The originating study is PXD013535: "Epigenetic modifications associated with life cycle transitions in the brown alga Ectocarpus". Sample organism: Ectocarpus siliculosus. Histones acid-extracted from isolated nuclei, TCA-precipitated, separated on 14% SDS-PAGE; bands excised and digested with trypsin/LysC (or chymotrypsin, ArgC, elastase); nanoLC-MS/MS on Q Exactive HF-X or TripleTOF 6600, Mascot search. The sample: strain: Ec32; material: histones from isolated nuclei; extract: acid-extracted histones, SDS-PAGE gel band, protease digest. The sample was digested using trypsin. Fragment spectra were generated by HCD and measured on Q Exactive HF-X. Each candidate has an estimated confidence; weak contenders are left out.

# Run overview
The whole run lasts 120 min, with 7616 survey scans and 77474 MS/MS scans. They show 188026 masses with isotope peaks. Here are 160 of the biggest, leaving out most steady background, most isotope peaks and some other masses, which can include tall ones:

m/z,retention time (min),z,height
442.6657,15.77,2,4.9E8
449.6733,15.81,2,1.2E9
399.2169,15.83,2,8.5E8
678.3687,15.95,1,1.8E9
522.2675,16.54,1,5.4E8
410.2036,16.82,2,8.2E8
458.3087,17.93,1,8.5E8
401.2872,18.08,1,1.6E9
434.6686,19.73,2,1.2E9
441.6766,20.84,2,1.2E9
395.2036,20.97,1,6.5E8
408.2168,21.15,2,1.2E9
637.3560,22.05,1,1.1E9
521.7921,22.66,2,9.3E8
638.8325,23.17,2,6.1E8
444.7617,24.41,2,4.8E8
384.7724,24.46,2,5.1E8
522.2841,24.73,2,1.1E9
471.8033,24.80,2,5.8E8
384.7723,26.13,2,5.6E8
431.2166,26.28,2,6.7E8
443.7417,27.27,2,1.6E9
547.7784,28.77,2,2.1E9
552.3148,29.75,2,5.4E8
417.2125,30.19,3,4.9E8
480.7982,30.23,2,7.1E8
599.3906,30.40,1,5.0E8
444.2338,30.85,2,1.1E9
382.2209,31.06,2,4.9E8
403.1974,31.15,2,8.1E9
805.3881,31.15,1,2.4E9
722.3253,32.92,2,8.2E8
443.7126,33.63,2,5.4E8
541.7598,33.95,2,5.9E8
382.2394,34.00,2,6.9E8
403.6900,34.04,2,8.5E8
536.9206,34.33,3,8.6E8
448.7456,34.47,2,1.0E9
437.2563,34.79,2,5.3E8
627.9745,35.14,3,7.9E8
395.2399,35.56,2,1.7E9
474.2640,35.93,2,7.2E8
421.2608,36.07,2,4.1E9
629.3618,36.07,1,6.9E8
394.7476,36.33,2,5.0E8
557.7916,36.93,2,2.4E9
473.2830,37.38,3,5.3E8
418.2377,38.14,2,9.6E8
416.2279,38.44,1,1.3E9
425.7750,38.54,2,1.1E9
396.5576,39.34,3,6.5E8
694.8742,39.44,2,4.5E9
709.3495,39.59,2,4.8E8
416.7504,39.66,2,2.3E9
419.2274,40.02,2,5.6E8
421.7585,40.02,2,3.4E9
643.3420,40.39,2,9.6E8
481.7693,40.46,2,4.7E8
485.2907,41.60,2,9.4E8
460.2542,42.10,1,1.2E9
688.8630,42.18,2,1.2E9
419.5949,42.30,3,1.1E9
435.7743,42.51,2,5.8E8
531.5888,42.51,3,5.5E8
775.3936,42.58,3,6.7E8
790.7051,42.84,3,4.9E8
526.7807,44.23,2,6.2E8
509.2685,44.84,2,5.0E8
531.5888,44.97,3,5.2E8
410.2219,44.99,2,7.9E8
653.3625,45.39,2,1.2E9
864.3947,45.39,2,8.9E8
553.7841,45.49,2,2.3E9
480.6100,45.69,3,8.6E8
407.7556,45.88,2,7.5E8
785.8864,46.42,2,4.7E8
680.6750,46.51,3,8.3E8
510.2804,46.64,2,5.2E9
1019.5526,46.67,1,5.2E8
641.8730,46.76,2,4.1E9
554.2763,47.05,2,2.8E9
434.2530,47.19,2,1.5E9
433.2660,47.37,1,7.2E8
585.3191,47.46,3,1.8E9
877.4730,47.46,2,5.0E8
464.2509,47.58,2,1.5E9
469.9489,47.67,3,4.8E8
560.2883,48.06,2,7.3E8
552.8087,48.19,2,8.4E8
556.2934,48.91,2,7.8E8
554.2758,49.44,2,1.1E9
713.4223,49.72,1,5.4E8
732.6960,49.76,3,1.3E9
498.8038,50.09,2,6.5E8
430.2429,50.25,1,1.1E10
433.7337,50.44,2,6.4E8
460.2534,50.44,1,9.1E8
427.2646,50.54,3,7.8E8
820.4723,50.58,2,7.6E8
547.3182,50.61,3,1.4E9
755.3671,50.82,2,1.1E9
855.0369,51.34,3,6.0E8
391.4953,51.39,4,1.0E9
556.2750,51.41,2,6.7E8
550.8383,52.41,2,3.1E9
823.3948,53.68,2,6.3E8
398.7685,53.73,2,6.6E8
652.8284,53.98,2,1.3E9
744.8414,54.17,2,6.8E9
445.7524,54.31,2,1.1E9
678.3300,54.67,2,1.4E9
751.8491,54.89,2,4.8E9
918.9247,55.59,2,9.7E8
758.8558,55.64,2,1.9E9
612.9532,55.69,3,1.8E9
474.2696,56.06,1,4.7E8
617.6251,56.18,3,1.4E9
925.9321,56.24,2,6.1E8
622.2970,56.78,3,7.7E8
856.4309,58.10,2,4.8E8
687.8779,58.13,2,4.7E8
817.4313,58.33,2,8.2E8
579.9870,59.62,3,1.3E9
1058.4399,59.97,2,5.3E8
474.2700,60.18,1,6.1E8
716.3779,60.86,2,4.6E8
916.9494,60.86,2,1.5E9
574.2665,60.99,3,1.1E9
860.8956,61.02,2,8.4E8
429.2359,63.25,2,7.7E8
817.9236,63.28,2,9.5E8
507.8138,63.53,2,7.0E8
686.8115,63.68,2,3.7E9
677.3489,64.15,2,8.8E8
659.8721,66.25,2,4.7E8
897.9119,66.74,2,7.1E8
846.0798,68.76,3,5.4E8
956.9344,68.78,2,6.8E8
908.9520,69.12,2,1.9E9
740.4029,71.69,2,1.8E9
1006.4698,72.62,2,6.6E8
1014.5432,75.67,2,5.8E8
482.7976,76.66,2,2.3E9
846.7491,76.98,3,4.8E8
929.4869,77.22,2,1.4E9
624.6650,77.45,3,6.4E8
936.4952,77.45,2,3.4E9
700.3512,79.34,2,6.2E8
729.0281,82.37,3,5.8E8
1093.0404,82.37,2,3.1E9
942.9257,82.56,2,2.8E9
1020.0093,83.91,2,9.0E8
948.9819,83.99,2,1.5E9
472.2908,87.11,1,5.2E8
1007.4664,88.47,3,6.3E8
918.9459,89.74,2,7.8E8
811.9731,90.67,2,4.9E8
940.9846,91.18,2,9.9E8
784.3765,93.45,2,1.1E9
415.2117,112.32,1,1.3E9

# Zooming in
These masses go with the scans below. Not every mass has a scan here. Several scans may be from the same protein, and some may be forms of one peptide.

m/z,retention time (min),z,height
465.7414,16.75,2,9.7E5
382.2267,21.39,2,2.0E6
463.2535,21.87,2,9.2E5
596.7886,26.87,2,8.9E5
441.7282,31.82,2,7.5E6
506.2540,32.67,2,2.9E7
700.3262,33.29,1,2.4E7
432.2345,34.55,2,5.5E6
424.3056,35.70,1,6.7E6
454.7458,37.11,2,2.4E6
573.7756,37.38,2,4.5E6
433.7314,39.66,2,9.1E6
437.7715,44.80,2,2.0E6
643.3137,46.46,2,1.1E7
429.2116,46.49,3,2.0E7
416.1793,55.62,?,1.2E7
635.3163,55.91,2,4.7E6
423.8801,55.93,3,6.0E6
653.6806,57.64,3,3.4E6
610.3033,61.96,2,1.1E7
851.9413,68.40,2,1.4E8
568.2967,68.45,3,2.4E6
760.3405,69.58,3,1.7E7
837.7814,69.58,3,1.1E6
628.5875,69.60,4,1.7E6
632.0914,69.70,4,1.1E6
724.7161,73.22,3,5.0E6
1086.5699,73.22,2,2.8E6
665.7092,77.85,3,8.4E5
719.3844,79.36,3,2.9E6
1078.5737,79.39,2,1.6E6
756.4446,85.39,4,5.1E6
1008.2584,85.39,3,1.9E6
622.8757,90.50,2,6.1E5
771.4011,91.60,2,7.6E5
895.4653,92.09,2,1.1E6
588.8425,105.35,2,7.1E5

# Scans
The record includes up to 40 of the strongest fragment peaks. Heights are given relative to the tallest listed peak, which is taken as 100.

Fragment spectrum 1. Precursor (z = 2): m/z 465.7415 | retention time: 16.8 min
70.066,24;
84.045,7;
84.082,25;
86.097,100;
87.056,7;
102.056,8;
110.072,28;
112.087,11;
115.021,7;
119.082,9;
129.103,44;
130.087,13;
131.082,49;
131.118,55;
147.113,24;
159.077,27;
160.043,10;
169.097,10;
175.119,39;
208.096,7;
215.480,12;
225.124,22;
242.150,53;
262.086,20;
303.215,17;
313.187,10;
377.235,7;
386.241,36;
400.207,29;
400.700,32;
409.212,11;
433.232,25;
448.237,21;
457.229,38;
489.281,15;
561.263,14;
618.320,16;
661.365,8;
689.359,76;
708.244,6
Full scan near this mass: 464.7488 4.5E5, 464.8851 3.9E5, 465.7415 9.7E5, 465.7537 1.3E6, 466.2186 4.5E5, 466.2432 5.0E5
Peak assignments: E-18 immonium at 84.045; L/I immonium at 86.097; N immonium at 87.056; E immonium at 102.056; R-17 immonium at 112.087; y1 at 175.119; precursor-17^2 at 457.229
Proposed peptide: REENLNR (weak, 45%); GRVGGAGGDGK (very weak, 20%)

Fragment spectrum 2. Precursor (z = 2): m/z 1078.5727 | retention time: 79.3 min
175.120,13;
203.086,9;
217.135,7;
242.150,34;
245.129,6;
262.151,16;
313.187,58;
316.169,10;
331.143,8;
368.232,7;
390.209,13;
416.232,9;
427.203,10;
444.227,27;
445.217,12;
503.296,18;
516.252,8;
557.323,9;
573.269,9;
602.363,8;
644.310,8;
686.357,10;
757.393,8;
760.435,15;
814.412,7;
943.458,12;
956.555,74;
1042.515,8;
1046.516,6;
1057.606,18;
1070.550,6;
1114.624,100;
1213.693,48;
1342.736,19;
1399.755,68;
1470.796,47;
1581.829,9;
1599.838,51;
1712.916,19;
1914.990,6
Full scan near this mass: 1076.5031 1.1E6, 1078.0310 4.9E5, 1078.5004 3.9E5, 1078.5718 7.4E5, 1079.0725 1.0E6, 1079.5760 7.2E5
Peak assignments: y1 at 175.120; AM internal at 203.086; b2 at 242.150; y2-17 at 245.129; y2 at 262.151; b3 at 313.187; AMI internal at 316.169; QAM internal at 331.143; y3 at 390.209; a4 at 416.232; b4-17 at 427.203; b4 at 444.227; y4 at 503.296; y5 at 602.363; b6 at 686.357; b7 at 757.393; y7 at 760.435; b8 at 814.412; b9 at 943.458; y9 at 956.555; b10 at 1042.515; y10 at 1057.606; y11 at 1114.624; y12 at 1213.693; y13 at 1342.736; y14 at 1399.755; y15 at 1470.796; y16-18 at 1581.829; y16 at 1599.838; y17 at 1712.916; y19 at 1914.990
Proposed peptide: LQAMIEAGEVGTPVSAVLQSR (very strong, 99%)

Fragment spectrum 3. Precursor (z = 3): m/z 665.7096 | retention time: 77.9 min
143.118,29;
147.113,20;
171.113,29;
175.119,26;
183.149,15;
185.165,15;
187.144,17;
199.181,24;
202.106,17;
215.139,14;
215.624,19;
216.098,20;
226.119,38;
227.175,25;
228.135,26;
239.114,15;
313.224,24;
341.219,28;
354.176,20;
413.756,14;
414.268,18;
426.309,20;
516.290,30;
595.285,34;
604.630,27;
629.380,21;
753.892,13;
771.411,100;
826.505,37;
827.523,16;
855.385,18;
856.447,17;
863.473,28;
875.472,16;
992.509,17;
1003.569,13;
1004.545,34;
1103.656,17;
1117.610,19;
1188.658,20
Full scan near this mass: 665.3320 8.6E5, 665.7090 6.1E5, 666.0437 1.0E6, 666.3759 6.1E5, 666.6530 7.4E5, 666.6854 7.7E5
Peak assignments: a2 at 143.118; y1 at 147.113; b2 at 171.113; GLG internal at 228.135; a4 at 313.224; b4 at 341.219; PQQ internal at 354.176; TAIK internal at 414.268; y14^2 at 771.411; y10 at 1117.610
Proposed peptide: LGLGLPQQALEDAETAIKK (strong, 90%)

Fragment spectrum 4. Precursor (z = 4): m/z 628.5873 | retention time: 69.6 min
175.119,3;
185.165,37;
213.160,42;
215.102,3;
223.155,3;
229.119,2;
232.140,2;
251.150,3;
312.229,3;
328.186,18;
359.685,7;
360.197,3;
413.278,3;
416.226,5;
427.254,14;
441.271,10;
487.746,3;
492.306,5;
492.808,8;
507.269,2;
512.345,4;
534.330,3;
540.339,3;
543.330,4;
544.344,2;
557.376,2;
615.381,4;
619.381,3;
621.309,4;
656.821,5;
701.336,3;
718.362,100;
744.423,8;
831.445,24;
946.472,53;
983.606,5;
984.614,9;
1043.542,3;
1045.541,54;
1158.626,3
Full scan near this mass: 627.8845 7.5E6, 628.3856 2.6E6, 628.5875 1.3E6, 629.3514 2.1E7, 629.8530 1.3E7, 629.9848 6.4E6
Peak assignments: a2 at 223.155; b2 at 251.150; y5 at 544.344; y6 at 615.381; b11^2 at 656.821; y7 at 744.423
Proposed peptide: HIFC(+57.02)EKPIATDLAGTIEAVQVAK (weak, 60%)
Probably mixed in: VLVDLPNFQGR/2 at m/z 629.35, with y1 at 175.119; b2 at 213.160; y2 at 232.140; b3 at 312.229; y3 at 360.197; b4 at 427.254; y4 at 507.269; b5 at 540.339; y5 at 621.309; y6 at 718.362; y7 at 831.445; y8 at 946.472; y9 at 1045.541; y10 at 1158.626

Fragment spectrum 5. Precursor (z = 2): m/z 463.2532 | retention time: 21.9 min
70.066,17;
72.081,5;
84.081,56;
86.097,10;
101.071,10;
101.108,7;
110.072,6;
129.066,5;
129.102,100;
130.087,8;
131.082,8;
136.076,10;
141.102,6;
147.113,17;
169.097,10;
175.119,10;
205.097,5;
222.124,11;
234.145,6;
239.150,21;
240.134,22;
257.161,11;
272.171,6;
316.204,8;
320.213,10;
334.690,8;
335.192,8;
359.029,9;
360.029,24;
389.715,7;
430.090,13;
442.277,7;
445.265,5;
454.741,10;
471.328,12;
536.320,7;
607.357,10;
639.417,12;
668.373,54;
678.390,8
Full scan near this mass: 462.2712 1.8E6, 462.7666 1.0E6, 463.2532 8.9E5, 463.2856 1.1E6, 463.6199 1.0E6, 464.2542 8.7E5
Peak assignments: V immonium at 72.081; K-17 immonium at 84.081; a1 at 101.108; y1-18 at 129.102; y1-17 at 130.087; y1 at 147.113; y2 at 234.145; y3 at 335.192; precursor-17^2 at 454.741
Proposed peptide: KDFTVTSK (strong, 90%)

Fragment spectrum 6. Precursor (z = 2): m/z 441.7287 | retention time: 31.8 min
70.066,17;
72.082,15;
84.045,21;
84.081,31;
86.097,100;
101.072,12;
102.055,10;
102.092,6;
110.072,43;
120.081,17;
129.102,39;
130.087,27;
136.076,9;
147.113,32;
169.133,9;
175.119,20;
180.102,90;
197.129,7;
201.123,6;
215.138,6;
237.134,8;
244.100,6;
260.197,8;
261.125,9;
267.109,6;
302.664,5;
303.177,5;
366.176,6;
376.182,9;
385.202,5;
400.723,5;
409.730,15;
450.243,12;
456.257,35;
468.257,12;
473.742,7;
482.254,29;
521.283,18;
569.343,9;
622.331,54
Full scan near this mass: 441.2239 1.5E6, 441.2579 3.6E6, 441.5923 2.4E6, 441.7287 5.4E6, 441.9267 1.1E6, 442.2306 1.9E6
Peak assignments: Q-17 immonium at 84.045; L/I immonium at 86.097; Q immonium at 101.072; F immonium at 120.081; y1 at 175.119; b2-64 at 197.129; b2 at 261.125; y5-18^2 at 302.664; y2 at 303.177; y6-18^2 at 376.182; precursor-64^2 at 409.730; y3 at 450.243; y4 at 521.283; y5 at 622.331
Proposed peptide: LM(+15.99)TAFQR (very strong, 99%)

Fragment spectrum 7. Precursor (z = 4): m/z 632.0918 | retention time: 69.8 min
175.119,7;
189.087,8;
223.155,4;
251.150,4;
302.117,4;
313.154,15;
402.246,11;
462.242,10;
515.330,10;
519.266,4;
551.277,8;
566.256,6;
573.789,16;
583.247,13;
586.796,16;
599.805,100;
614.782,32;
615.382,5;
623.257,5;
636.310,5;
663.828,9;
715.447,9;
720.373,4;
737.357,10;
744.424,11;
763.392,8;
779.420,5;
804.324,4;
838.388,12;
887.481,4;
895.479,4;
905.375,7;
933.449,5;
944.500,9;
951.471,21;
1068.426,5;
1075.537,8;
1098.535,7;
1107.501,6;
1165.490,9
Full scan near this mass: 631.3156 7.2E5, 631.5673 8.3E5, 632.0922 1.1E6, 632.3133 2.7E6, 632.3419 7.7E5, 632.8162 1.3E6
Peak assignments: a2 at 223.155; b2 at 251.150; y6 at 615.382; b11^2 at 663.828; b12^2 at 720.373; y7 at 744.424
Proposed peptide: HIFC(+57.02)EK(+14.02)PIATDLAGTIEAVQVAK (very weak, 15%); HIFC(+57.02)EKPIATD(+14.02)LAGTIEAVQVAK (very weak, 10%); HIFC(+57.02)E(+14.02)KPIATDLAGTIEAVQVAK (very weak, 10%)

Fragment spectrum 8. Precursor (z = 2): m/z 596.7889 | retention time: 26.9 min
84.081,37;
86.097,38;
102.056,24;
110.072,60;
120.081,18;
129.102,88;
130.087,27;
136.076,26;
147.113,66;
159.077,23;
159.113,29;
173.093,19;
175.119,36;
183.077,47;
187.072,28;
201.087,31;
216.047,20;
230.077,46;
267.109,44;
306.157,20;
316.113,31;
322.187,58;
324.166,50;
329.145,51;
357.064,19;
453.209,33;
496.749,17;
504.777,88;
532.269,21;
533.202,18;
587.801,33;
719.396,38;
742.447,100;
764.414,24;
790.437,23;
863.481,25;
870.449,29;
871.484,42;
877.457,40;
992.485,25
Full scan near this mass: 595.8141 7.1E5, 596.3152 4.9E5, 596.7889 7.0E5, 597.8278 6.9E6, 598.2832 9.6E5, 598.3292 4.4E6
Peak assignments: K-17 immonium at 84.081; L/I immonium at 86.097; a1 at 102.056; y1-18 at 129.102; y1-17 at 130.087; y1 at 147.113; a2 at 173.093; b2-18 at 183.077; b2 at 201.087; b3 at 316.113; y9^2 at 496.749; y10^2 at 532.269; y6 at 719.396; y7 at 790.437; y8 at 877.457; y9 at 992.485
Proposed peptide: (+42.01)-SADSASDLKEK (very strong, 99%)

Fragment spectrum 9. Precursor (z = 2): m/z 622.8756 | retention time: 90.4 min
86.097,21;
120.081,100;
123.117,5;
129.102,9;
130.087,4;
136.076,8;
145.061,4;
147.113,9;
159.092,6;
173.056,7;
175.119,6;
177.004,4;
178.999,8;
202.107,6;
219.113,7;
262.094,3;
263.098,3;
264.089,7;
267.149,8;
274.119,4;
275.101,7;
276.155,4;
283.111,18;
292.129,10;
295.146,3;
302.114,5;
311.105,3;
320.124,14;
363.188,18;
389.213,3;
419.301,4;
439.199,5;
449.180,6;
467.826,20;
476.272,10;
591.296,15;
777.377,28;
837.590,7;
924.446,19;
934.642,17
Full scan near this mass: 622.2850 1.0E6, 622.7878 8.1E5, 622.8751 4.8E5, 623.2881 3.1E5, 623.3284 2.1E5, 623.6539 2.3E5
Peak assignments: L/I immonium at 86.097; Y immonium at 136.076; y1 at 175.119; a2 at 283.111; b2 at 311.105; y7^2 at 419.301; y8^2 at 467.826; y7 at 837.590; y8 at 934.642
Proposed peptide: M(+15.99)YPPLILLLR (strong, 90%)

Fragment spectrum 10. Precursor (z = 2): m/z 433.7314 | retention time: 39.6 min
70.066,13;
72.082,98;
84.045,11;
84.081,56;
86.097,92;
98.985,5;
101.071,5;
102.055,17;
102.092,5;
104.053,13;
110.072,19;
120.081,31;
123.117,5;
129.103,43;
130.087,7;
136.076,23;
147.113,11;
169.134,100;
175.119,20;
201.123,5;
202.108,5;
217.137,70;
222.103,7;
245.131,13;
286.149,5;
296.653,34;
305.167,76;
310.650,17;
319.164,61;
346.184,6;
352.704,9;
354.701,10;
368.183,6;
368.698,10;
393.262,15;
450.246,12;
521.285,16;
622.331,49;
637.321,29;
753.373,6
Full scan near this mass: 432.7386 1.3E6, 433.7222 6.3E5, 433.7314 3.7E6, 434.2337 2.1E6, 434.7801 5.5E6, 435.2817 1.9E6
Compared with scan 6, the neutral mass is about 15.99 Da lighter. Shared peaks include that scan's y1, y3, y4 and y5. Shifted by that mass: that scan's b2 to 245.131.
Peak assignments: Q-17 immonium at 84.045; L/I immonium at 86.097; Q immonium at 101.071; M immonium at 104.053; F immonium at 120.081; y1 at 175.119; a2 at 217.137; b2 at 245.131; y2-17 at 286.149; b3 at 346.184; y6-18^2 at 368.183; y3 at 450.246; y4 at 521.285; y5 at 622.331; y6 at 753.373
Proposed peptide: LMTAFQR (very strong, 99%)

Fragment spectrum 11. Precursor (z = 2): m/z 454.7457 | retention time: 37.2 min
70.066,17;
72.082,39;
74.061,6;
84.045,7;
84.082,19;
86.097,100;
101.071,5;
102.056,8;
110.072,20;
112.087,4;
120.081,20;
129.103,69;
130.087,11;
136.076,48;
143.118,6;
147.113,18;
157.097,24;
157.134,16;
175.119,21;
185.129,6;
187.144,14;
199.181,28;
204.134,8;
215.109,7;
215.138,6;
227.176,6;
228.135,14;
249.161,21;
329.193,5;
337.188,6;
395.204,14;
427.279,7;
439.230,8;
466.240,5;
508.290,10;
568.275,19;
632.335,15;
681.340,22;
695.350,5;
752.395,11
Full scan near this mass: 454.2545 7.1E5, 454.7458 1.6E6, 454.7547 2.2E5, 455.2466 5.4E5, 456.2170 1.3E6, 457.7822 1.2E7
Peak assignments: V immonium at 72.082; T immonium at 74.061; E-18 immonium at 84.045; L/I immonium at 86.097; E immonium at 102.056; R-17 immonium at 112.087; a2 at 129.103; Y immonium at 136.076; b2 at 157.097; AL-28 internal at 157.134; y1 at 175.119; AL internal at 185.129; b3 at 228.135; y3 at 439.230; y4 at 568.275; y6 at 752.395
Proposed peptide: GVALETYR (moderate, 65%)

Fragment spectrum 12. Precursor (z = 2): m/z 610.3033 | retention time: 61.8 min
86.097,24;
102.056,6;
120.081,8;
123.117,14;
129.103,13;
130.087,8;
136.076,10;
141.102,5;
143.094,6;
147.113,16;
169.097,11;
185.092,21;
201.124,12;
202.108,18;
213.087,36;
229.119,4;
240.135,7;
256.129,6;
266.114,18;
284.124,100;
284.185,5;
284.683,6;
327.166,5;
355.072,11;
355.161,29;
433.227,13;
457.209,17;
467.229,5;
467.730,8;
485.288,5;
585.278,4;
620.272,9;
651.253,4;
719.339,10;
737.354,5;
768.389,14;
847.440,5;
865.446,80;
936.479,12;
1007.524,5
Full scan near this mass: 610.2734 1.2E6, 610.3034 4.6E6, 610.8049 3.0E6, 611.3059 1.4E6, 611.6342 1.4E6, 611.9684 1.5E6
Peak assignments: F immonium at 120.081; y1-18 at 129.103; y1-17 at 130.087; Y immonium at 136.076; PA-28 internal at 141.102; y1 at 147.113; PA internal at 169.097; a2 at 185.092; b2 at 213.087; PAA internal at 240.135; a3 at 256.129; b3-18 at 266.114; b3 at 284.124; y5-18^2 at 327.166; b4 at 355.161; y7^2 at 433.227; PPFD internal at 457.209; PPFDY internal at 620.272; PPFDYV internal at 719.339; y6 at 768.389; y7-18 at 847.440; y7 at 865.446; y8 at 936.479; y9 at 1007.524
Proposed peptide: DPAAPPFDYVK (very strong, 99%)

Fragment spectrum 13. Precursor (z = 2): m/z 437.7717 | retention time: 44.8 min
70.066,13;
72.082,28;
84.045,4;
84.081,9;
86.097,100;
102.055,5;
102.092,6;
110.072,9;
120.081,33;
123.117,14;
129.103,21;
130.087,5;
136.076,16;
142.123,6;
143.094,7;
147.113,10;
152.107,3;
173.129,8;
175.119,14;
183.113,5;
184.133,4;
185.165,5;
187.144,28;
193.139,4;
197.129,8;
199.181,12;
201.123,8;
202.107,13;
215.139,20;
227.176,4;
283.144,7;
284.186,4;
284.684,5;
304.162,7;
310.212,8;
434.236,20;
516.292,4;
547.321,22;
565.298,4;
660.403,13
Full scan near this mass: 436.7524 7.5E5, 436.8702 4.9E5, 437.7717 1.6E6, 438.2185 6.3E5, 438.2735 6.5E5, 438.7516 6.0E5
Peak assignments: L/I immonium at 86.097; y1 at 175.119; a2 at 187.144; b2-18 at 197.129; IL-28 internal at 199.181; b2 at 215.139; IL internal at 227.176; b3-18 at 310.212; y4 at 434.236; y5 at 547.321; y6 at 660.403
Proposed peptide: LTILTASR (very strong, 98%)

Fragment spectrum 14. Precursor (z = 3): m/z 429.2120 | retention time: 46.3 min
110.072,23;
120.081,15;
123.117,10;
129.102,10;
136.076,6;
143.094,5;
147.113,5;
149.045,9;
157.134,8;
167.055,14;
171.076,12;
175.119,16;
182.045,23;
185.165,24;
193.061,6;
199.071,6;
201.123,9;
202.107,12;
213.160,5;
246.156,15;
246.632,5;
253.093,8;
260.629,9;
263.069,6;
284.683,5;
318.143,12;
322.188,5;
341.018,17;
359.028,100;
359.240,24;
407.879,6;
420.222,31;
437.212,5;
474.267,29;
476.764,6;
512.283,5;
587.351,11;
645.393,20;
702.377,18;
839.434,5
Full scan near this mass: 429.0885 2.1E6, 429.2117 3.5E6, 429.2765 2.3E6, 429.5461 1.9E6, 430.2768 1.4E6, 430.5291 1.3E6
Peak assignments: H immonium at 110.072; y1 at 175.119; b2-64 at 199.071; y2 at 246.156; b2 at 263.069; AIH internal at 322.188; y3 at 359.240; precursor-64^3 at 407.879; y7^2 at 420.222; AIHD internal at 437.212; y4 at 474.267; y8^2 at 476.764; y9^2 at 512.283; y5 at 587.351; y6 at 702.377; y7 at 839.434
Proposed peptide: DM(+15.99)AIHDLDIAR (very strong, 99%)

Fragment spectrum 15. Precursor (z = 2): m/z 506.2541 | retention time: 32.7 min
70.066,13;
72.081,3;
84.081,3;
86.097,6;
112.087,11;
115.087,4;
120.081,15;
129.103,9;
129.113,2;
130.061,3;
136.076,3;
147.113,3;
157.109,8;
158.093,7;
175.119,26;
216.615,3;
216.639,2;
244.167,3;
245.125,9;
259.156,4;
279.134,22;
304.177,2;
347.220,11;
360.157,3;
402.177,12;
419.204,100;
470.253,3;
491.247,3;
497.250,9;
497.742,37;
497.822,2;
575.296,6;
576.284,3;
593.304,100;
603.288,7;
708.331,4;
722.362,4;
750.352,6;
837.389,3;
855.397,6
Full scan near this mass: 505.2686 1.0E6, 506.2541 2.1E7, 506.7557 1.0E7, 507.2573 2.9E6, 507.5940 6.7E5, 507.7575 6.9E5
Peak assignments: P immonium at 70.066; R-17 immonium at 112.087; F immonium at 120.081; a1 at 129.113; y1-18 at 157.109; y1-17 at 158.093; y1 at 175.119; y2-17 at 245.125; b2 at 304.177; FDP internal at 360.157; b3-17 at 402.177; b3 at 419.204; precursor-18^2 at 497.250; precursor-17^2 at 497.742; y5-18 at 575.296; y5 at 593.304; b5 at 603.288; y6 at 708.331; a6 at 722.362; b6 at 750.352; b7 at 837.389; y7 at 855.397
Proposed peptide: RFDPSFSR (very strong, 99%)

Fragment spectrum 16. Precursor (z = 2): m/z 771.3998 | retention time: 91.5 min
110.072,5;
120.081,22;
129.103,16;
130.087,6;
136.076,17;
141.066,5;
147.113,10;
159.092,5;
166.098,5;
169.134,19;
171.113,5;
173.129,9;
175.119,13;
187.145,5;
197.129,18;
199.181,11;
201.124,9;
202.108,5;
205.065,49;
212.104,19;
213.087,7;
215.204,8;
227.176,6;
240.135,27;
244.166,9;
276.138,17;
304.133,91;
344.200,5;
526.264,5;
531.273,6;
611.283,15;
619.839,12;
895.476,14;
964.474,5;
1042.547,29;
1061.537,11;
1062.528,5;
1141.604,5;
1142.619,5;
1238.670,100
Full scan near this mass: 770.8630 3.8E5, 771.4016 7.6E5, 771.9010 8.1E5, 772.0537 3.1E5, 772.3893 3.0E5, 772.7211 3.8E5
Peak assignments: F immonium at 120.081; b2-64 at 141.066; VP-28 internal at 169.134; y1 at 175.119; VP internal at 197.129; b2 at 205.065; b3-64 at 240.135; a3 at 276.138; b3 at 304.133; PVF internal at 344.200; y11^2 at 619.839; y8 at 895.476; y9 at 1042.547; y11 at 1238.670
Proposed peptide: M(+15.99)GVPVFGNFAAFIR (strong, 90%)

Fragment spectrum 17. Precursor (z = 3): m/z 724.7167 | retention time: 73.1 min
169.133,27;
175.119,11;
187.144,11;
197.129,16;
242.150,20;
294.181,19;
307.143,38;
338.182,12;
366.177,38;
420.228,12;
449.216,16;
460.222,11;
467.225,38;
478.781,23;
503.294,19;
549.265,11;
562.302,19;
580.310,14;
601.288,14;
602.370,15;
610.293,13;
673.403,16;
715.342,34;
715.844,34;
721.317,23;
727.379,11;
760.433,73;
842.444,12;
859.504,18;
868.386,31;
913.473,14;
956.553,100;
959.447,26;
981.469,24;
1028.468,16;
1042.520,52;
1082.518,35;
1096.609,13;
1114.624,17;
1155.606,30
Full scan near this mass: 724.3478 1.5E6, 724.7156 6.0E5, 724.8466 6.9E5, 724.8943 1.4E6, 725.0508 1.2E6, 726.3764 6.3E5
Relative to scan 2, the neutral mass is about 16.00 Da heavier. The peaks in common include that scan's b2, y1, y4, y5, y7, y9 and y11. Shifted by that mass: scan 2's b4 to 460.222, b9 to 959.447.
Peak assignments: y1 at 175.119; b2 at 242.150; b4 at 460.222; y9^2 at 478.781; y4 at 503.294; y5 at 602.370; y6 at 673.403; y7 at 760.433; y8 at 859.504; y9 at 956.553; b9 at 959.447; y11-18 at 1096.609; y11 at 1114.624
Proposed peptide: LQAM(+15.99)IEAGEVGTPVSAVLQSR (very strong, 99%)

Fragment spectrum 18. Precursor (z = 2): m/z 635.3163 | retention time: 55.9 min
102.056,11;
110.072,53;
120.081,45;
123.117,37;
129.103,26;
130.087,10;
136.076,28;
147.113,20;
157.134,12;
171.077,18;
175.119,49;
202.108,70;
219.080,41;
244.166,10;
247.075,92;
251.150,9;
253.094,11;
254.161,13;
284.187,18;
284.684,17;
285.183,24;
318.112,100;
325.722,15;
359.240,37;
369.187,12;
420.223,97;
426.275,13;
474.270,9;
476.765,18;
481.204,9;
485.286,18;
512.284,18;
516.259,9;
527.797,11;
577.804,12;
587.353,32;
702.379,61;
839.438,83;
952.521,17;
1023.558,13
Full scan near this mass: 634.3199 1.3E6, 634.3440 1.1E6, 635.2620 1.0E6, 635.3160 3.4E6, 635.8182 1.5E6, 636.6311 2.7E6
Relative to scan 14, the neutral mass is about 16.00 Da lighter. Shared peaks include scan 14's y3, y4, y5, y6, y7, y7^2, y8^2 and y9^2. Moved by the same mass: scan 14's b2 to 247.075.
Peak assignments: H immonium at 110.072; y1 at 175.119; a2 at 219.080; b2 at 247.075; IH internal at 251.150; HD internal at 253.094; b3 at 318.112; y3 at 359.240; y7^2 at 420.223; y4 at 474.270; y8^2 at 476.765; HDLD internal at 481.204; y9^2 at 512.284; y10^2 at 577.804; y5 at 587.353; y6 at 702.379; y7 at 839.438; y8 at 952.521; y9 at 1023.558
Proposed peptide: DMAIHDLDIAR (very strong, 99%)

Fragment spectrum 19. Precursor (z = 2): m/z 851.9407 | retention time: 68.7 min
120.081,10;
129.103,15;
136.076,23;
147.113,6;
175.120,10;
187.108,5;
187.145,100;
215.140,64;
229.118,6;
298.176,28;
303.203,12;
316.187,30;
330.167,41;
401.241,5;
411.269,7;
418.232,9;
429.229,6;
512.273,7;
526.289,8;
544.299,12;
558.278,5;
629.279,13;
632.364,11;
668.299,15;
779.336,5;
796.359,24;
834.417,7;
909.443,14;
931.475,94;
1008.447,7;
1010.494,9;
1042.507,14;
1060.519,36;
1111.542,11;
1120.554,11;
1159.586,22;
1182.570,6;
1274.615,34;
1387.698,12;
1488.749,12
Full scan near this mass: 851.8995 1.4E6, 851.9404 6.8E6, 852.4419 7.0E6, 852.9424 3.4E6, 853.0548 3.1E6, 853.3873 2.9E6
Peak assignments: y1-18 at 129.103; y1 at 147.113; a2 at 187.145; b2 at 215.140; LD internal at 229.118; b3-18 at 298.176; y3 at 303.203; b3 at 316.187; TLD internal at 330.167; y4 at 418.232; b5-18 at 526.289; b5 at 544.299; PSDTID internal at 629.279; y6 at 632.364; y8 at 834.417; y9 at 931.475; y10-18 at 1042.507; y10 at 1060.519; y11 at 1159.586; y12 at 1274.615; y13 at 1387.698; y14 at 1488.749
Proposed peptide: TITLDVEPSDTIDGVK (very strong, 99%)

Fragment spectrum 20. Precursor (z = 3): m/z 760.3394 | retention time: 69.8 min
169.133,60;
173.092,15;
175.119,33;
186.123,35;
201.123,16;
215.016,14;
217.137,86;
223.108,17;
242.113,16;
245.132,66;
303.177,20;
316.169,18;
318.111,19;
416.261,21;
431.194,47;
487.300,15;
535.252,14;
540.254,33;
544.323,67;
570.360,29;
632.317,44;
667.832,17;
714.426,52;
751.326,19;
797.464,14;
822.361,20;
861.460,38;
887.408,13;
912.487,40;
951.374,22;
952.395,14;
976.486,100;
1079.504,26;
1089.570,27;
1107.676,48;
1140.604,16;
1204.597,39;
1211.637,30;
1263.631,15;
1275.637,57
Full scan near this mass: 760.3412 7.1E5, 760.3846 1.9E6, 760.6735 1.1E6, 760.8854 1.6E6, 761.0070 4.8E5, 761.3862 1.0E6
Peak assignments: no assignments
Proposed peptide: none found

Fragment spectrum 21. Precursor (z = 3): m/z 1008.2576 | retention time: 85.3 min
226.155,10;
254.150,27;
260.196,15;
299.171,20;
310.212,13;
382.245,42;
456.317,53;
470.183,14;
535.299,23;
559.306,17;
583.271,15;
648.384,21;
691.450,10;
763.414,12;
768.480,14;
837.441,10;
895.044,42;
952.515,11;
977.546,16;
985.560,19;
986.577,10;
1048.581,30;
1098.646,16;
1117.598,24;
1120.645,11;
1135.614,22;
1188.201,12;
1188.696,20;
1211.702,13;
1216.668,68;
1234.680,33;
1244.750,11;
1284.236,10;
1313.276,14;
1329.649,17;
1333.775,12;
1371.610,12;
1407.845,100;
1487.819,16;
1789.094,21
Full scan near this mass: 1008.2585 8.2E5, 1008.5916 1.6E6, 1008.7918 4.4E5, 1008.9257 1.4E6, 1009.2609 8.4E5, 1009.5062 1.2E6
Peak assignments: KP internal at 226.155; VPG internal at 254.150; y2 at 260.196; b3 at 299.171; PVI internal at 310.212; PGVK internal at 382.245; y4 at 456.317; b5 at 535.299; b11-18^2 at 559.306; b6 at 648.384; b7 at 763.414; y14^2 at 768.480; y17^2 at 895.044; b9 at 977.546; y9 at 985.560; b10 at 1048.581; y10 at 1098.646; b11-18 at 1117.598; b22^2 at 1120.645; b11 at 1135.614; y23^2 at 1188.201; y23^2 M+1 at 1188.696; b12-18 at 1216.668; b12 at 1234.680; y24^2 at 1244.750; b25^2 at 1284.236; y25^2 at 1313.276; y13 at 1407.845; b15 at 1487.819; y17 at 1789.094
Proposed peptide: IGQVHLDTLASVPGVKPVIISDVVEPVLK (very strong, 99%)

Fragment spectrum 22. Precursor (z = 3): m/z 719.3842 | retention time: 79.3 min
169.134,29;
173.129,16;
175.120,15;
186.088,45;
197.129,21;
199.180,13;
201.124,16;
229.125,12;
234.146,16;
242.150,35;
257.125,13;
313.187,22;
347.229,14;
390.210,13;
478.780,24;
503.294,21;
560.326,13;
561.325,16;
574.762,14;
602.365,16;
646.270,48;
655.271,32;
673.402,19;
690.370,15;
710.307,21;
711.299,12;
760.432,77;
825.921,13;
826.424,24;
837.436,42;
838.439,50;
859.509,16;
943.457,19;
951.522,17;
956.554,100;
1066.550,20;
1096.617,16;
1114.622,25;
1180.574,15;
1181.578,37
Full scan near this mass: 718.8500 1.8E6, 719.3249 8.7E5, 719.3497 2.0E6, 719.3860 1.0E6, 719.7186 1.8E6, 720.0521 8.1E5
The same neutral mass as scan 2, at another charge and at about the same time. The peaks in common include scan 2's b9, y1, y3, y4, y5, y7, y9 and y11.
Peak assignments: PV-28 internal at 169.134; y1 at 175.120; PV internal at 197.129; b2 at 242.150; b3 at 313.187; y3 at 390.210; y9^2 at 478.780; y4 at 503.294; y5 at 602.365; y6 at 673.402; y7 at 760.432; y8 at 859.509; b9 at 943.457; y9 at 956.554; y11-18 at 1096.617; y11 at 1114.622
Proposed peptide: LQAMIEAGEVGTPVSAVLQSR (very strong, 99%)
Probably mixed in: GGAADDIFEDVLSK/2 at m/z 718.85, with b3 at 186.088; y2 at 234.146; b4 at 257.125; y3 at 347.229; y5 at 561.325; y6 at 690.370; y7 at 837.436; y10 at 1180.574

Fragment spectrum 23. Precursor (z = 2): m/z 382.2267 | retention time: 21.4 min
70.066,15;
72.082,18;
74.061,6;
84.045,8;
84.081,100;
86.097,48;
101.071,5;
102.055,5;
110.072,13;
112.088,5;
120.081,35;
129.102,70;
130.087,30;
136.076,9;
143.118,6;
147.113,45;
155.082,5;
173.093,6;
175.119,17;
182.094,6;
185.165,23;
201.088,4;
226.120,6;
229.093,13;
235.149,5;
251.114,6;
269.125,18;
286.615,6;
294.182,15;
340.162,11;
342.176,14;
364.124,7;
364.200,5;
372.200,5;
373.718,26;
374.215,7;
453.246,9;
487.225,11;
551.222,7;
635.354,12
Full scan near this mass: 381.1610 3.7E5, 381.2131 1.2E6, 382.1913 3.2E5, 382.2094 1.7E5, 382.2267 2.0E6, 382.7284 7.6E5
Peak assignments: K-17 immonium at 84.081; L/I immonium at 86.097; F immonium at 120.081; y1-18 at 129.102; y1-17 at 130.087; y1 at 147.113; b3-17 at 226.120; GGGG internal at 229.093; y2 at 294.182; b5-17 at 340.162; precursor-17^2 at 373.718; b6-17 at 453.246; y7 at 635.354
Proposed peptide: KGGGGLFK (moderate, 70%)

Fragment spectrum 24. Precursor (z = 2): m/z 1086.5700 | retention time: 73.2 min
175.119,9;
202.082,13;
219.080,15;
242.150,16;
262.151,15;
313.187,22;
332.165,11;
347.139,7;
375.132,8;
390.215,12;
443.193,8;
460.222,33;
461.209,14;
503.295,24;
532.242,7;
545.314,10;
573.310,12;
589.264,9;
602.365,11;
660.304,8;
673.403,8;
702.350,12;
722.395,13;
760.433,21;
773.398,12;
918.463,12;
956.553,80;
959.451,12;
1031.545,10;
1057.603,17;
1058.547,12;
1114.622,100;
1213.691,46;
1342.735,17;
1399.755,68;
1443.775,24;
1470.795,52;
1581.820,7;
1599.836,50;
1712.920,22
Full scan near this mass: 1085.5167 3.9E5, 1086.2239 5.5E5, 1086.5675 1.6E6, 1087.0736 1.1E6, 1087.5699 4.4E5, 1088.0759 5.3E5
The same neutral mass as scan 17, at another charge and at about the same time. Shared peaks include scan 17's b9, y1, y4, y5, y6, y7, y9 and y11.
Peak assignments: y1 at 175.119; AM(+15.99) internal at 219.080; b2 at 242.150; y2 at 262.151; b3 at 313.187; AM(+15.99)I internal at 332.165; QAM(+15.99) internal at 347.139; y3 at 390.215; b4-17 at 443.193; b4 at 460.222; AM(+15.99)IE internal at 461.209; y4 at 503.295; a5 at 545.314; b5 at 573.310; y5 at 602.365; y6 at 673.403; b6 at 702.350; y7 at 760.433; y9 at 956.553; b9 at 959.451; y10 at 1057.603; y11 at 1114.622; y12 at 1213.691; y13 at 1342.735; y14 at 1399.755; y15 at 1470.795; y16-18 at 1581.820; y16 at 1599.836; y17 at 1712.920
Proposed peptide: LQAM(+15.99)IEAGEVGTPVSAVLQSR (very strong, 99%)

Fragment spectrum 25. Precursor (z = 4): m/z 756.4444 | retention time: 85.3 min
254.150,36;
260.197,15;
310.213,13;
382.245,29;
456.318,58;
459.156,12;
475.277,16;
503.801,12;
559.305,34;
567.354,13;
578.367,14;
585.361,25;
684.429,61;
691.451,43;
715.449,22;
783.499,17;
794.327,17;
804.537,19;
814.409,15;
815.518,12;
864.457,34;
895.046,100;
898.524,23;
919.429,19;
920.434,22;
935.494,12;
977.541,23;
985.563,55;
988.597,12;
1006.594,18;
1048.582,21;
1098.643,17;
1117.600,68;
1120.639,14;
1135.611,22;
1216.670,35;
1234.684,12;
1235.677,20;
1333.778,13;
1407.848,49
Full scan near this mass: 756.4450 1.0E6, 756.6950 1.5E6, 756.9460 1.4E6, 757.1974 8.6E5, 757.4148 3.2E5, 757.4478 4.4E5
Same neutral mass as scan 21, in a different charge state and at about the same time. The peaks in common include scan 21's b12, b22^2, y2, y4, y9, y10, y13 and y17^2.
Peak assignments: VPG internal at 254.150; y2 at 260.197; PVI internal at 310.213; PGVK internal at 382.245; y4 at 456.318; b11-18^2 at 559.305; y5-18 at 567.354; PGVKPV internal at 578.367; y5 at 585.361; y6 at 684.429; y7 at 783.499; b8 at 864.457; y17^2 at 895.046; y8 at 898.524; b9 at 977.541; y9 at 985.563; b10 at 1048.582; y10 at 1098.643; b11-18 at 1117.600; b22^2 at 1120.639; b11 at 1135.611; b12-18 at 1216.670; b12 at 1234.684; y13 at 1407.848
Proposed peptide: IGQVHLDTLASVPGVKPVIISDVVEPVLK (very strong, 99%)

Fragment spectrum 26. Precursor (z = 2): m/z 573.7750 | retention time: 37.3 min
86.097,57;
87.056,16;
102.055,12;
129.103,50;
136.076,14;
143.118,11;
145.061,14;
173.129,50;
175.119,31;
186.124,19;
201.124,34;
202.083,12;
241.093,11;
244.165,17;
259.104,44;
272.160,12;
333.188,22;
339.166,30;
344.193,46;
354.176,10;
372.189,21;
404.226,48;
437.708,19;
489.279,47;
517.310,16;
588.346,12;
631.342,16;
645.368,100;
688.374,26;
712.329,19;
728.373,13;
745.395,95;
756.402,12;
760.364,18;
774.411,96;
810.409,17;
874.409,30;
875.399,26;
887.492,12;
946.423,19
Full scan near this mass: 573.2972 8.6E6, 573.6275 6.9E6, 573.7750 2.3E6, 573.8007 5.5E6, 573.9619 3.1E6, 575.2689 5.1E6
Peak assignments: L/I immonium at 86.097; E immonium at 102.055; Y immonium at 136.076; a2 at 173.129; y1 at 175.119; b2 at 201.124; a3 at 244.165; b3 at 272.160; y6 at 712.329; y7 at 875.399; y8 at 946.423
Proposed peptide: SLAYSETYGR (strong, 90%)
Probably mixed in: SGGGLEGVTAAAR/2 at m/z 573.30, with b2 at 145.061; b3 at 202.083; b4 at 259.104; b5 at 372.189; y5 at 489.279; y6 at 588.346; y7 at 645.368; y8 at 774.411; y9 at 887.492

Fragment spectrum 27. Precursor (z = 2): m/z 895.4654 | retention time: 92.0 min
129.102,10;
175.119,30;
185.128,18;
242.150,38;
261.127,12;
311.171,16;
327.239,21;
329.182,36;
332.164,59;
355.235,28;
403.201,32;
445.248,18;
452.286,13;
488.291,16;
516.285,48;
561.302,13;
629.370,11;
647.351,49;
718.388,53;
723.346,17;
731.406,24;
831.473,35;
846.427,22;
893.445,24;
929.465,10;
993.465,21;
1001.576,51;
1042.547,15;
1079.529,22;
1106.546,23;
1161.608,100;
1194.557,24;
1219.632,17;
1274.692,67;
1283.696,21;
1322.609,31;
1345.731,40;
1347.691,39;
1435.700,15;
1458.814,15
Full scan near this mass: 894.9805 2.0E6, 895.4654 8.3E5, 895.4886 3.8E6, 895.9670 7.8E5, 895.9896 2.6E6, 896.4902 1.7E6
Peak assignments: y1 at 175.119; b2 at 185.128; b3 at 242.150; a4 at 327.239; b4 at 355.235; y6 at 723.346; y8 at 893.445; y9 at 1079.529; y10 at 1194.557; y11 at 1322.609; y12 at 1435.700
Proposed peptide: ALGLIQDWGIAFQSDR (very strong, 99%)
Probably mixed in: IAM(+15.99)LAIC(+57.02)GLIAPEFVR/2 at m/z 895.49, with b3 at 332.164; b4 at 445.248; b5 at 516.285; b6 at 629.370; y5 at 647.351; y6 at 718.388; y7 at 831.473; b8 at 846.427; y9 at 1001.576; y10 at 1161.608; y11 at 1274.692; y12 at 1345.731; y13 at 1458.814

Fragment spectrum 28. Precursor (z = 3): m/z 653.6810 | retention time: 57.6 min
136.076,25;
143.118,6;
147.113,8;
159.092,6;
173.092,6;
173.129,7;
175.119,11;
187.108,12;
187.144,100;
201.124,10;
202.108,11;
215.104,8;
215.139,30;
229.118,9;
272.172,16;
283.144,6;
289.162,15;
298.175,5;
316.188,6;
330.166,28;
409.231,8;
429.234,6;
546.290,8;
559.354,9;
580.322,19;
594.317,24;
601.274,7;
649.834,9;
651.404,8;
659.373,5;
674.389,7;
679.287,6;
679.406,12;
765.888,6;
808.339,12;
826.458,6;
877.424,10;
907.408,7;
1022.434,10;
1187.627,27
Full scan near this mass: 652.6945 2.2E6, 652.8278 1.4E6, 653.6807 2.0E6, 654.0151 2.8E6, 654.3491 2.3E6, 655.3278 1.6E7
Against scan 19, the neutral mass is about 256.15 Da heavier. The peaks in common include scan 19's b2, b3 and y1. Shifted by that mass: that scan's y3 to 559.354 (y5 here), y4 to 674.389 (y6 here), y9 to 1187.627 (y11 here).
Peak assignments: y1 at 147.113; DV-28 internal at 187.108; a2 at 187.144; LD-28 internal at 201.124; DV internal at 215.104; b2 at 215.139; LD internal at 229.118; b3-18 at 298.175; b3 at 316.188; TLD internal at 330.166; TLDV internal at 429.234; y5 at 559.354; y11^2 at 594.317; y12-18^2 at 649.834; y6 at 674.389; y14^2 at 765.888; y11 at 1187.627
Proposed peptide: TITLDVEPSDTIDGVKQK (strong, 90%)

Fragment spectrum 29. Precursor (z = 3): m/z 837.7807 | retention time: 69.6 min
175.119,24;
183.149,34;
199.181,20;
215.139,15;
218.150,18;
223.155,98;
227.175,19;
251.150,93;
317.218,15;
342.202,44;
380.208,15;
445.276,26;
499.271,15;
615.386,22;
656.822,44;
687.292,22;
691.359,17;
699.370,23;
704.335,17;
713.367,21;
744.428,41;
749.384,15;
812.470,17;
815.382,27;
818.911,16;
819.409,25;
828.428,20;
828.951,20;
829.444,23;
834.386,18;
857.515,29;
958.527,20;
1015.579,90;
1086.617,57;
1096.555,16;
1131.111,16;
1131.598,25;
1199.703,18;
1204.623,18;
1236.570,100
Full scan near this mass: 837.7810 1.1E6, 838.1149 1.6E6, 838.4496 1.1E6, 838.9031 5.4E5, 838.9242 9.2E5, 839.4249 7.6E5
Peak assignments: TI internal at 215.139; y2 at 218.150; a2 at 223.155; b2 at 251.150; y3 at 317.218; b3-18 at 380.208; y4 at 445.276; y6 at 615.386; b11^2 at 656.822; b5 at 687.292; b12^2 at 713.367; y7 at 744.428; b6 at 815.382; b15-18^2 at 818.911; b15-17^2 at 819.409; y8 at 857.515; y10 at 1015.579; y11 at 1086.617; b9 at 1096.555; y21^2 at 1131.111; y12 at 1199.703
Proposed peptide: HIFC(+57.02)EKPIATDLAGTIEAVQVAK (very strong, 99%)

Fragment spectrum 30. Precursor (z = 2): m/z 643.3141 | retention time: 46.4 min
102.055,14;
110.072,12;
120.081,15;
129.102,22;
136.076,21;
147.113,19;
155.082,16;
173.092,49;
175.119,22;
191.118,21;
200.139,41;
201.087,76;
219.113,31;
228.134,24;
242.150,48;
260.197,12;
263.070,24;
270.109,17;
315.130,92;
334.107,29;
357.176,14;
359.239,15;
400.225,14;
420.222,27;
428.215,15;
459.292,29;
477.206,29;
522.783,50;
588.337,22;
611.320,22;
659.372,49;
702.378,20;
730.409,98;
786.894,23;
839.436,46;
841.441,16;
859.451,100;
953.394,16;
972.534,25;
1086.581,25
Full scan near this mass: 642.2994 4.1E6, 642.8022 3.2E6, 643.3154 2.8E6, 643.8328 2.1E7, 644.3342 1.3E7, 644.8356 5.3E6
The same neutral mass as scan 14, at another charge and at about the same time. The peaks in common include scan 14's b2, y1, y3, y6, y7 and y7^2.
Peak assignments: H immonium at 110.072; y1 at 175.119; b2 at 263.070; b3-64 at 270.109; b3 at 334.107; y3 at 359.239; y7^2 at 420.222; y6 at 702.378; y7 at 839.436
Proposed peptide: DM(+15.99)AIHDLDIAR (very strong, 99%)

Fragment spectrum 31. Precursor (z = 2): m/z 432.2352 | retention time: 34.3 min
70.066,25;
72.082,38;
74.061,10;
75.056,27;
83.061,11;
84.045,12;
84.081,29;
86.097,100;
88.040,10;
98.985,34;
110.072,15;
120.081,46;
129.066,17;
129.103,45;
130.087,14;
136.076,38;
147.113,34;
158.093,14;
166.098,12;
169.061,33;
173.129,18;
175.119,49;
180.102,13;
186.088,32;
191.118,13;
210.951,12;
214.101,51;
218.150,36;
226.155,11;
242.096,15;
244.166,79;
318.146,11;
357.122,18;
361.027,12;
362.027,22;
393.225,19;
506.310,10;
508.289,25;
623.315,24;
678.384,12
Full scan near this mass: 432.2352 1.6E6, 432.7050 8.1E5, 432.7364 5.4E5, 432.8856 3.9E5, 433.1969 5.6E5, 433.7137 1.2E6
Peak assignments: P immonium at 70.066; V immonium at 72.082; T immonium at 74.061; Q-17 immonium at 84.045; K-17 immonium at 84.081; F immonium at 120.081; y1-18 at 129.103; y1-17 at 130.087; y1 at 147.113; a2 at 158.093; b2-17 at 169.061; b2 at 186.088; y2-18 at 226.155; y2 at 244.166; y6 at 678.384
Proposed peptide: GQSFTVPK (strong, 90%)

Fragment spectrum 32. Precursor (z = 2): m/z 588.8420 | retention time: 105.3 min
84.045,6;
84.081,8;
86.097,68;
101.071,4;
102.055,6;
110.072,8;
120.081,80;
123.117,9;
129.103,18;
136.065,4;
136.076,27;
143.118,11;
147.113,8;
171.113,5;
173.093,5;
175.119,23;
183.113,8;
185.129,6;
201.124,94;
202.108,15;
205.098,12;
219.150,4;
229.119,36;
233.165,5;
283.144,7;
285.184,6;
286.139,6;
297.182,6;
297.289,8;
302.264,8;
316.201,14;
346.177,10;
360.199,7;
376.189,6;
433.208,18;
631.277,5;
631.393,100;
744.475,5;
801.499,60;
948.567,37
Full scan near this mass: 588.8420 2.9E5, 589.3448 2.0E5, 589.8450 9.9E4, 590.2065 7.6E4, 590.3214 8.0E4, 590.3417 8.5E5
Peak assignments: L/I immonium at 86.097; F immonium at 120.081; GL-28 internal at 143.118; GL internal at 171.113; y1 at 175.119; a2 at 201.124; FG internal at 205.098; b2 at 229.119; y5^2 at 316.201; b3 at 376.189; b4 at 433.208; y5 at 631.393; y6 at 744.475; y7 at 801.499; y8 at 948.567
Proposed peptide: DLFGLPFLVR (strong, 85%)

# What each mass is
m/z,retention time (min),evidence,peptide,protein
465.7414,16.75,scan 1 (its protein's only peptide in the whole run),REENLNR (only a guess),"Ribosomal RNA-processing protein 14/surfeit locus protein 6 C-terminal domain-containing protein (D7FWI2), if the peptide is right (rests on one peptide)"
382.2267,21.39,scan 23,KGGGGLFK (uncertain),"Oxidoreductase, NAD-binding, myo-inositol 2-dehydrogenase (D7FHR9), if the peptide is right"
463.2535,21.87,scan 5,KDFTVTSK,CYP51C1
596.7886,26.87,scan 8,(+42.01)-SADSASDLKEK,Uncharacterized protein (D7FQ24)
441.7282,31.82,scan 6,LM(+15.99)TAFQR,"Oxidoreductase, NAD-binding, myo-inositol 2-dehydrogenase (D7FHR9)"
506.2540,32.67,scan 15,RFDPSFSR,"Oxidoreductase, NAD-binding, myo-inositol 2-dehydrogenase (D7FHR9)"
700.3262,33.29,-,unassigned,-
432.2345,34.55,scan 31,GQSFTVPK,CYP51C1
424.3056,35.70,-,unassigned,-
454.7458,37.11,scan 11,GVALETYR (uncertain),"Uncharacterized protein (D7FQ24), if the peptide is right"
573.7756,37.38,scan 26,SLAYSETYGR,VHS domain-containing protein (D7G5B8)
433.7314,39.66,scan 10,LMTAFQR,"Oxidoreductase, NAD-binding, myo-inositol 2-dehydrogenase (D7FHR9)"
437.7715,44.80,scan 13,LTILTASR,CYP51C1
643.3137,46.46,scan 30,DM(+15.99)AIHDLDIAR,"Oxidoreductase, NAD-binding, myo-inositol 2-dehydrogenase (D7FHR9)"
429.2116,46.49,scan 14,DM(+15.99)AIHDLDIAR,"Oxidoreductase, NAD-binding, myo-inositol 2-dehydrogenase (D7FHR9)"
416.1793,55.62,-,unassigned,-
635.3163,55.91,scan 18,DMAIHDLDIAR,"Oxidoreductase, NAD-binding, myo-inositol 2-dehydrogenase (D7FHR9)"
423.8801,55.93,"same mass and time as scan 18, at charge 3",DMAIHDLDIAR,"Oxidoreductase, NAD-binding, myo-inositol 2-dehydrogenase (D7FHR9)"
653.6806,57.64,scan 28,TITLDVEPSDTIDGVKQK,Similar to ubiquitin (D7FWC9)
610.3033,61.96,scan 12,DPAAPPFDYVK,"Oxidoreductase, NAD-binding, myo-inositol 2-dehydrogenase (D7FHR9)"
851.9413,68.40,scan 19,TITLDVEPSDTIDGVK,Similar to ubiquitin (D7FWC9)
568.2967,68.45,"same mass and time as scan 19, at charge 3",TITLDVEPSDTIDGVK,Similar to ubiquitin (D7FWC9)
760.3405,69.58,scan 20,unassigned,-
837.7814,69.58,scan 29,HIFC(+57.02)EKPIATDLAGTIEAVQVAK,"Oxidoreductase, NAD-binding, myo-inositol 2-dehydrogenase (D7FHR9)"
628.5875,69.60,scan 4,HIFC(+57.02)EKPIATDLAGTIEAVQVAK (uncertain),"Oxidoreductase, NAD-binding, myo-inositol 2-dehydrogenase (D7FHR9), if the peptide is right"
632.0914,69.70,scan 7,HIFC(+57.02)EK(+14.02)PIATDLAGTIEAVQVAK (only a guess),"Oxidoreductase, NAD-binding, myo-inositol 2-dehydrogenase (D7FHR9), if the peptide is right"
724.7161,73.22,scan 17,LQAM(+15.99)IEAGEVGTPVSAVLQSR,"Oxidoreductase, NAD-binding, myo-inositol 2-dehydrogenase (D7FHR9)"
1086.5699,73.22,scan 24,LQAM(+15.99)IEAGEVGTPVSAVLQSR,"Oxidoreductase, NAD-binding, myo-inositol 2-dehydrogenase (D7FHR9)"
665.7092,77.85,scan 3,LGLGLPQQALEDAETAIKK,Uncharacterized protein (D7FQ24)
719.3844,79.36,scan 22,LQAMIEAGEVGTPVSAVLQSR,"Oxidoreductase, NAD-binding, myo-inositol 2-dehydrogenase (D7FHR9)"
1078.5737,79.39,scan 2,LQAMIEAGEVGTPVSAVLQSR,"Oxidoreductase, NAD-binding, myo-inositol 2-dehydrogenase (D7FHR9)"
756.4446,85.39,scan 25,IGQVHLDTLASVPGVKPVIISDVVEPVLK,"Oxidoreductase, NAD-binding, myo-inositol 2-dehydrogenase (D7FHR9)"
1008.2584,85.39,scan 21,IGQVHLDTLASVPGVKPVIISDVVEPVLK,"Oxidoreductase, NAD-binding, myo-inositol 2-dehydrogenase (D7FHR9)"
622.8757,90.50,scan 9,M(+15.99)YPPLILLLR,CYP51C1
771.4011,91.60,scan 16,M(+15.99)GVPVFGNFAAFIR,CYP51C1
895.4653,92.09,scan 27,ALGLIQDWGIAFQSDR,VHS domain-containing protein (D7G5B8)
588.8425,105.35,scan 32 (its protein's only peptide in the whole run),DLFGLPFLVR,Similar to Ubiquitin carboxyl-terminal hydrolase 15 (Ubiquitin thiolesterase 15) (Ubiquitin-specific processing protease 15) (Deubiquitinating enzyme 15) (Unph-2) (Unph4) isoform 11 (D7FKW9) (rests on one peptide)

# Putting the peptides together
- Scans 2, 6, 10, 12, 14, 15, 17, 18, 21, 22, 24, 25, 29 and 30: 7 peptides of Oxidoreductase, NAD-binding, myo-inositol 2-dehydrogenase (Esi_0110_0059, D7FHR9). These scans cover residues 37-65, 114-136, 142-188 and 196-206 of its 371 residues. Scans 4, 7 and 23 may belong here too.
- Scans 3 and 8: 2 peptides of Uncharacterized protein (Esi_0002_0117, D7FQ24). These scans cover residues 2-12 and 53-71 of its 321 residues. Scan 11 may belong here too.
- Scans 5, 9, 13, 16 and 31: 5 peptides of Obtusifoliol 14alpha-Demethylase (CYP51C1, D8LQM6). These scans cover residues 43-56, 178-185, 356-365 and 369-384 of its 490 residues.
- Scans 19 and 28: 2 peptides of Similar to ubiquitin (Esi_0302_0019, D7FWC9). These scans cover residues 12-29 of its 609 residues.
- Scans 26 and 27: 2 peptides of VHS domain-containing protein (Esi_0063_0116, D7G5B8). These scans cover residues 118-143 of its 417 residues.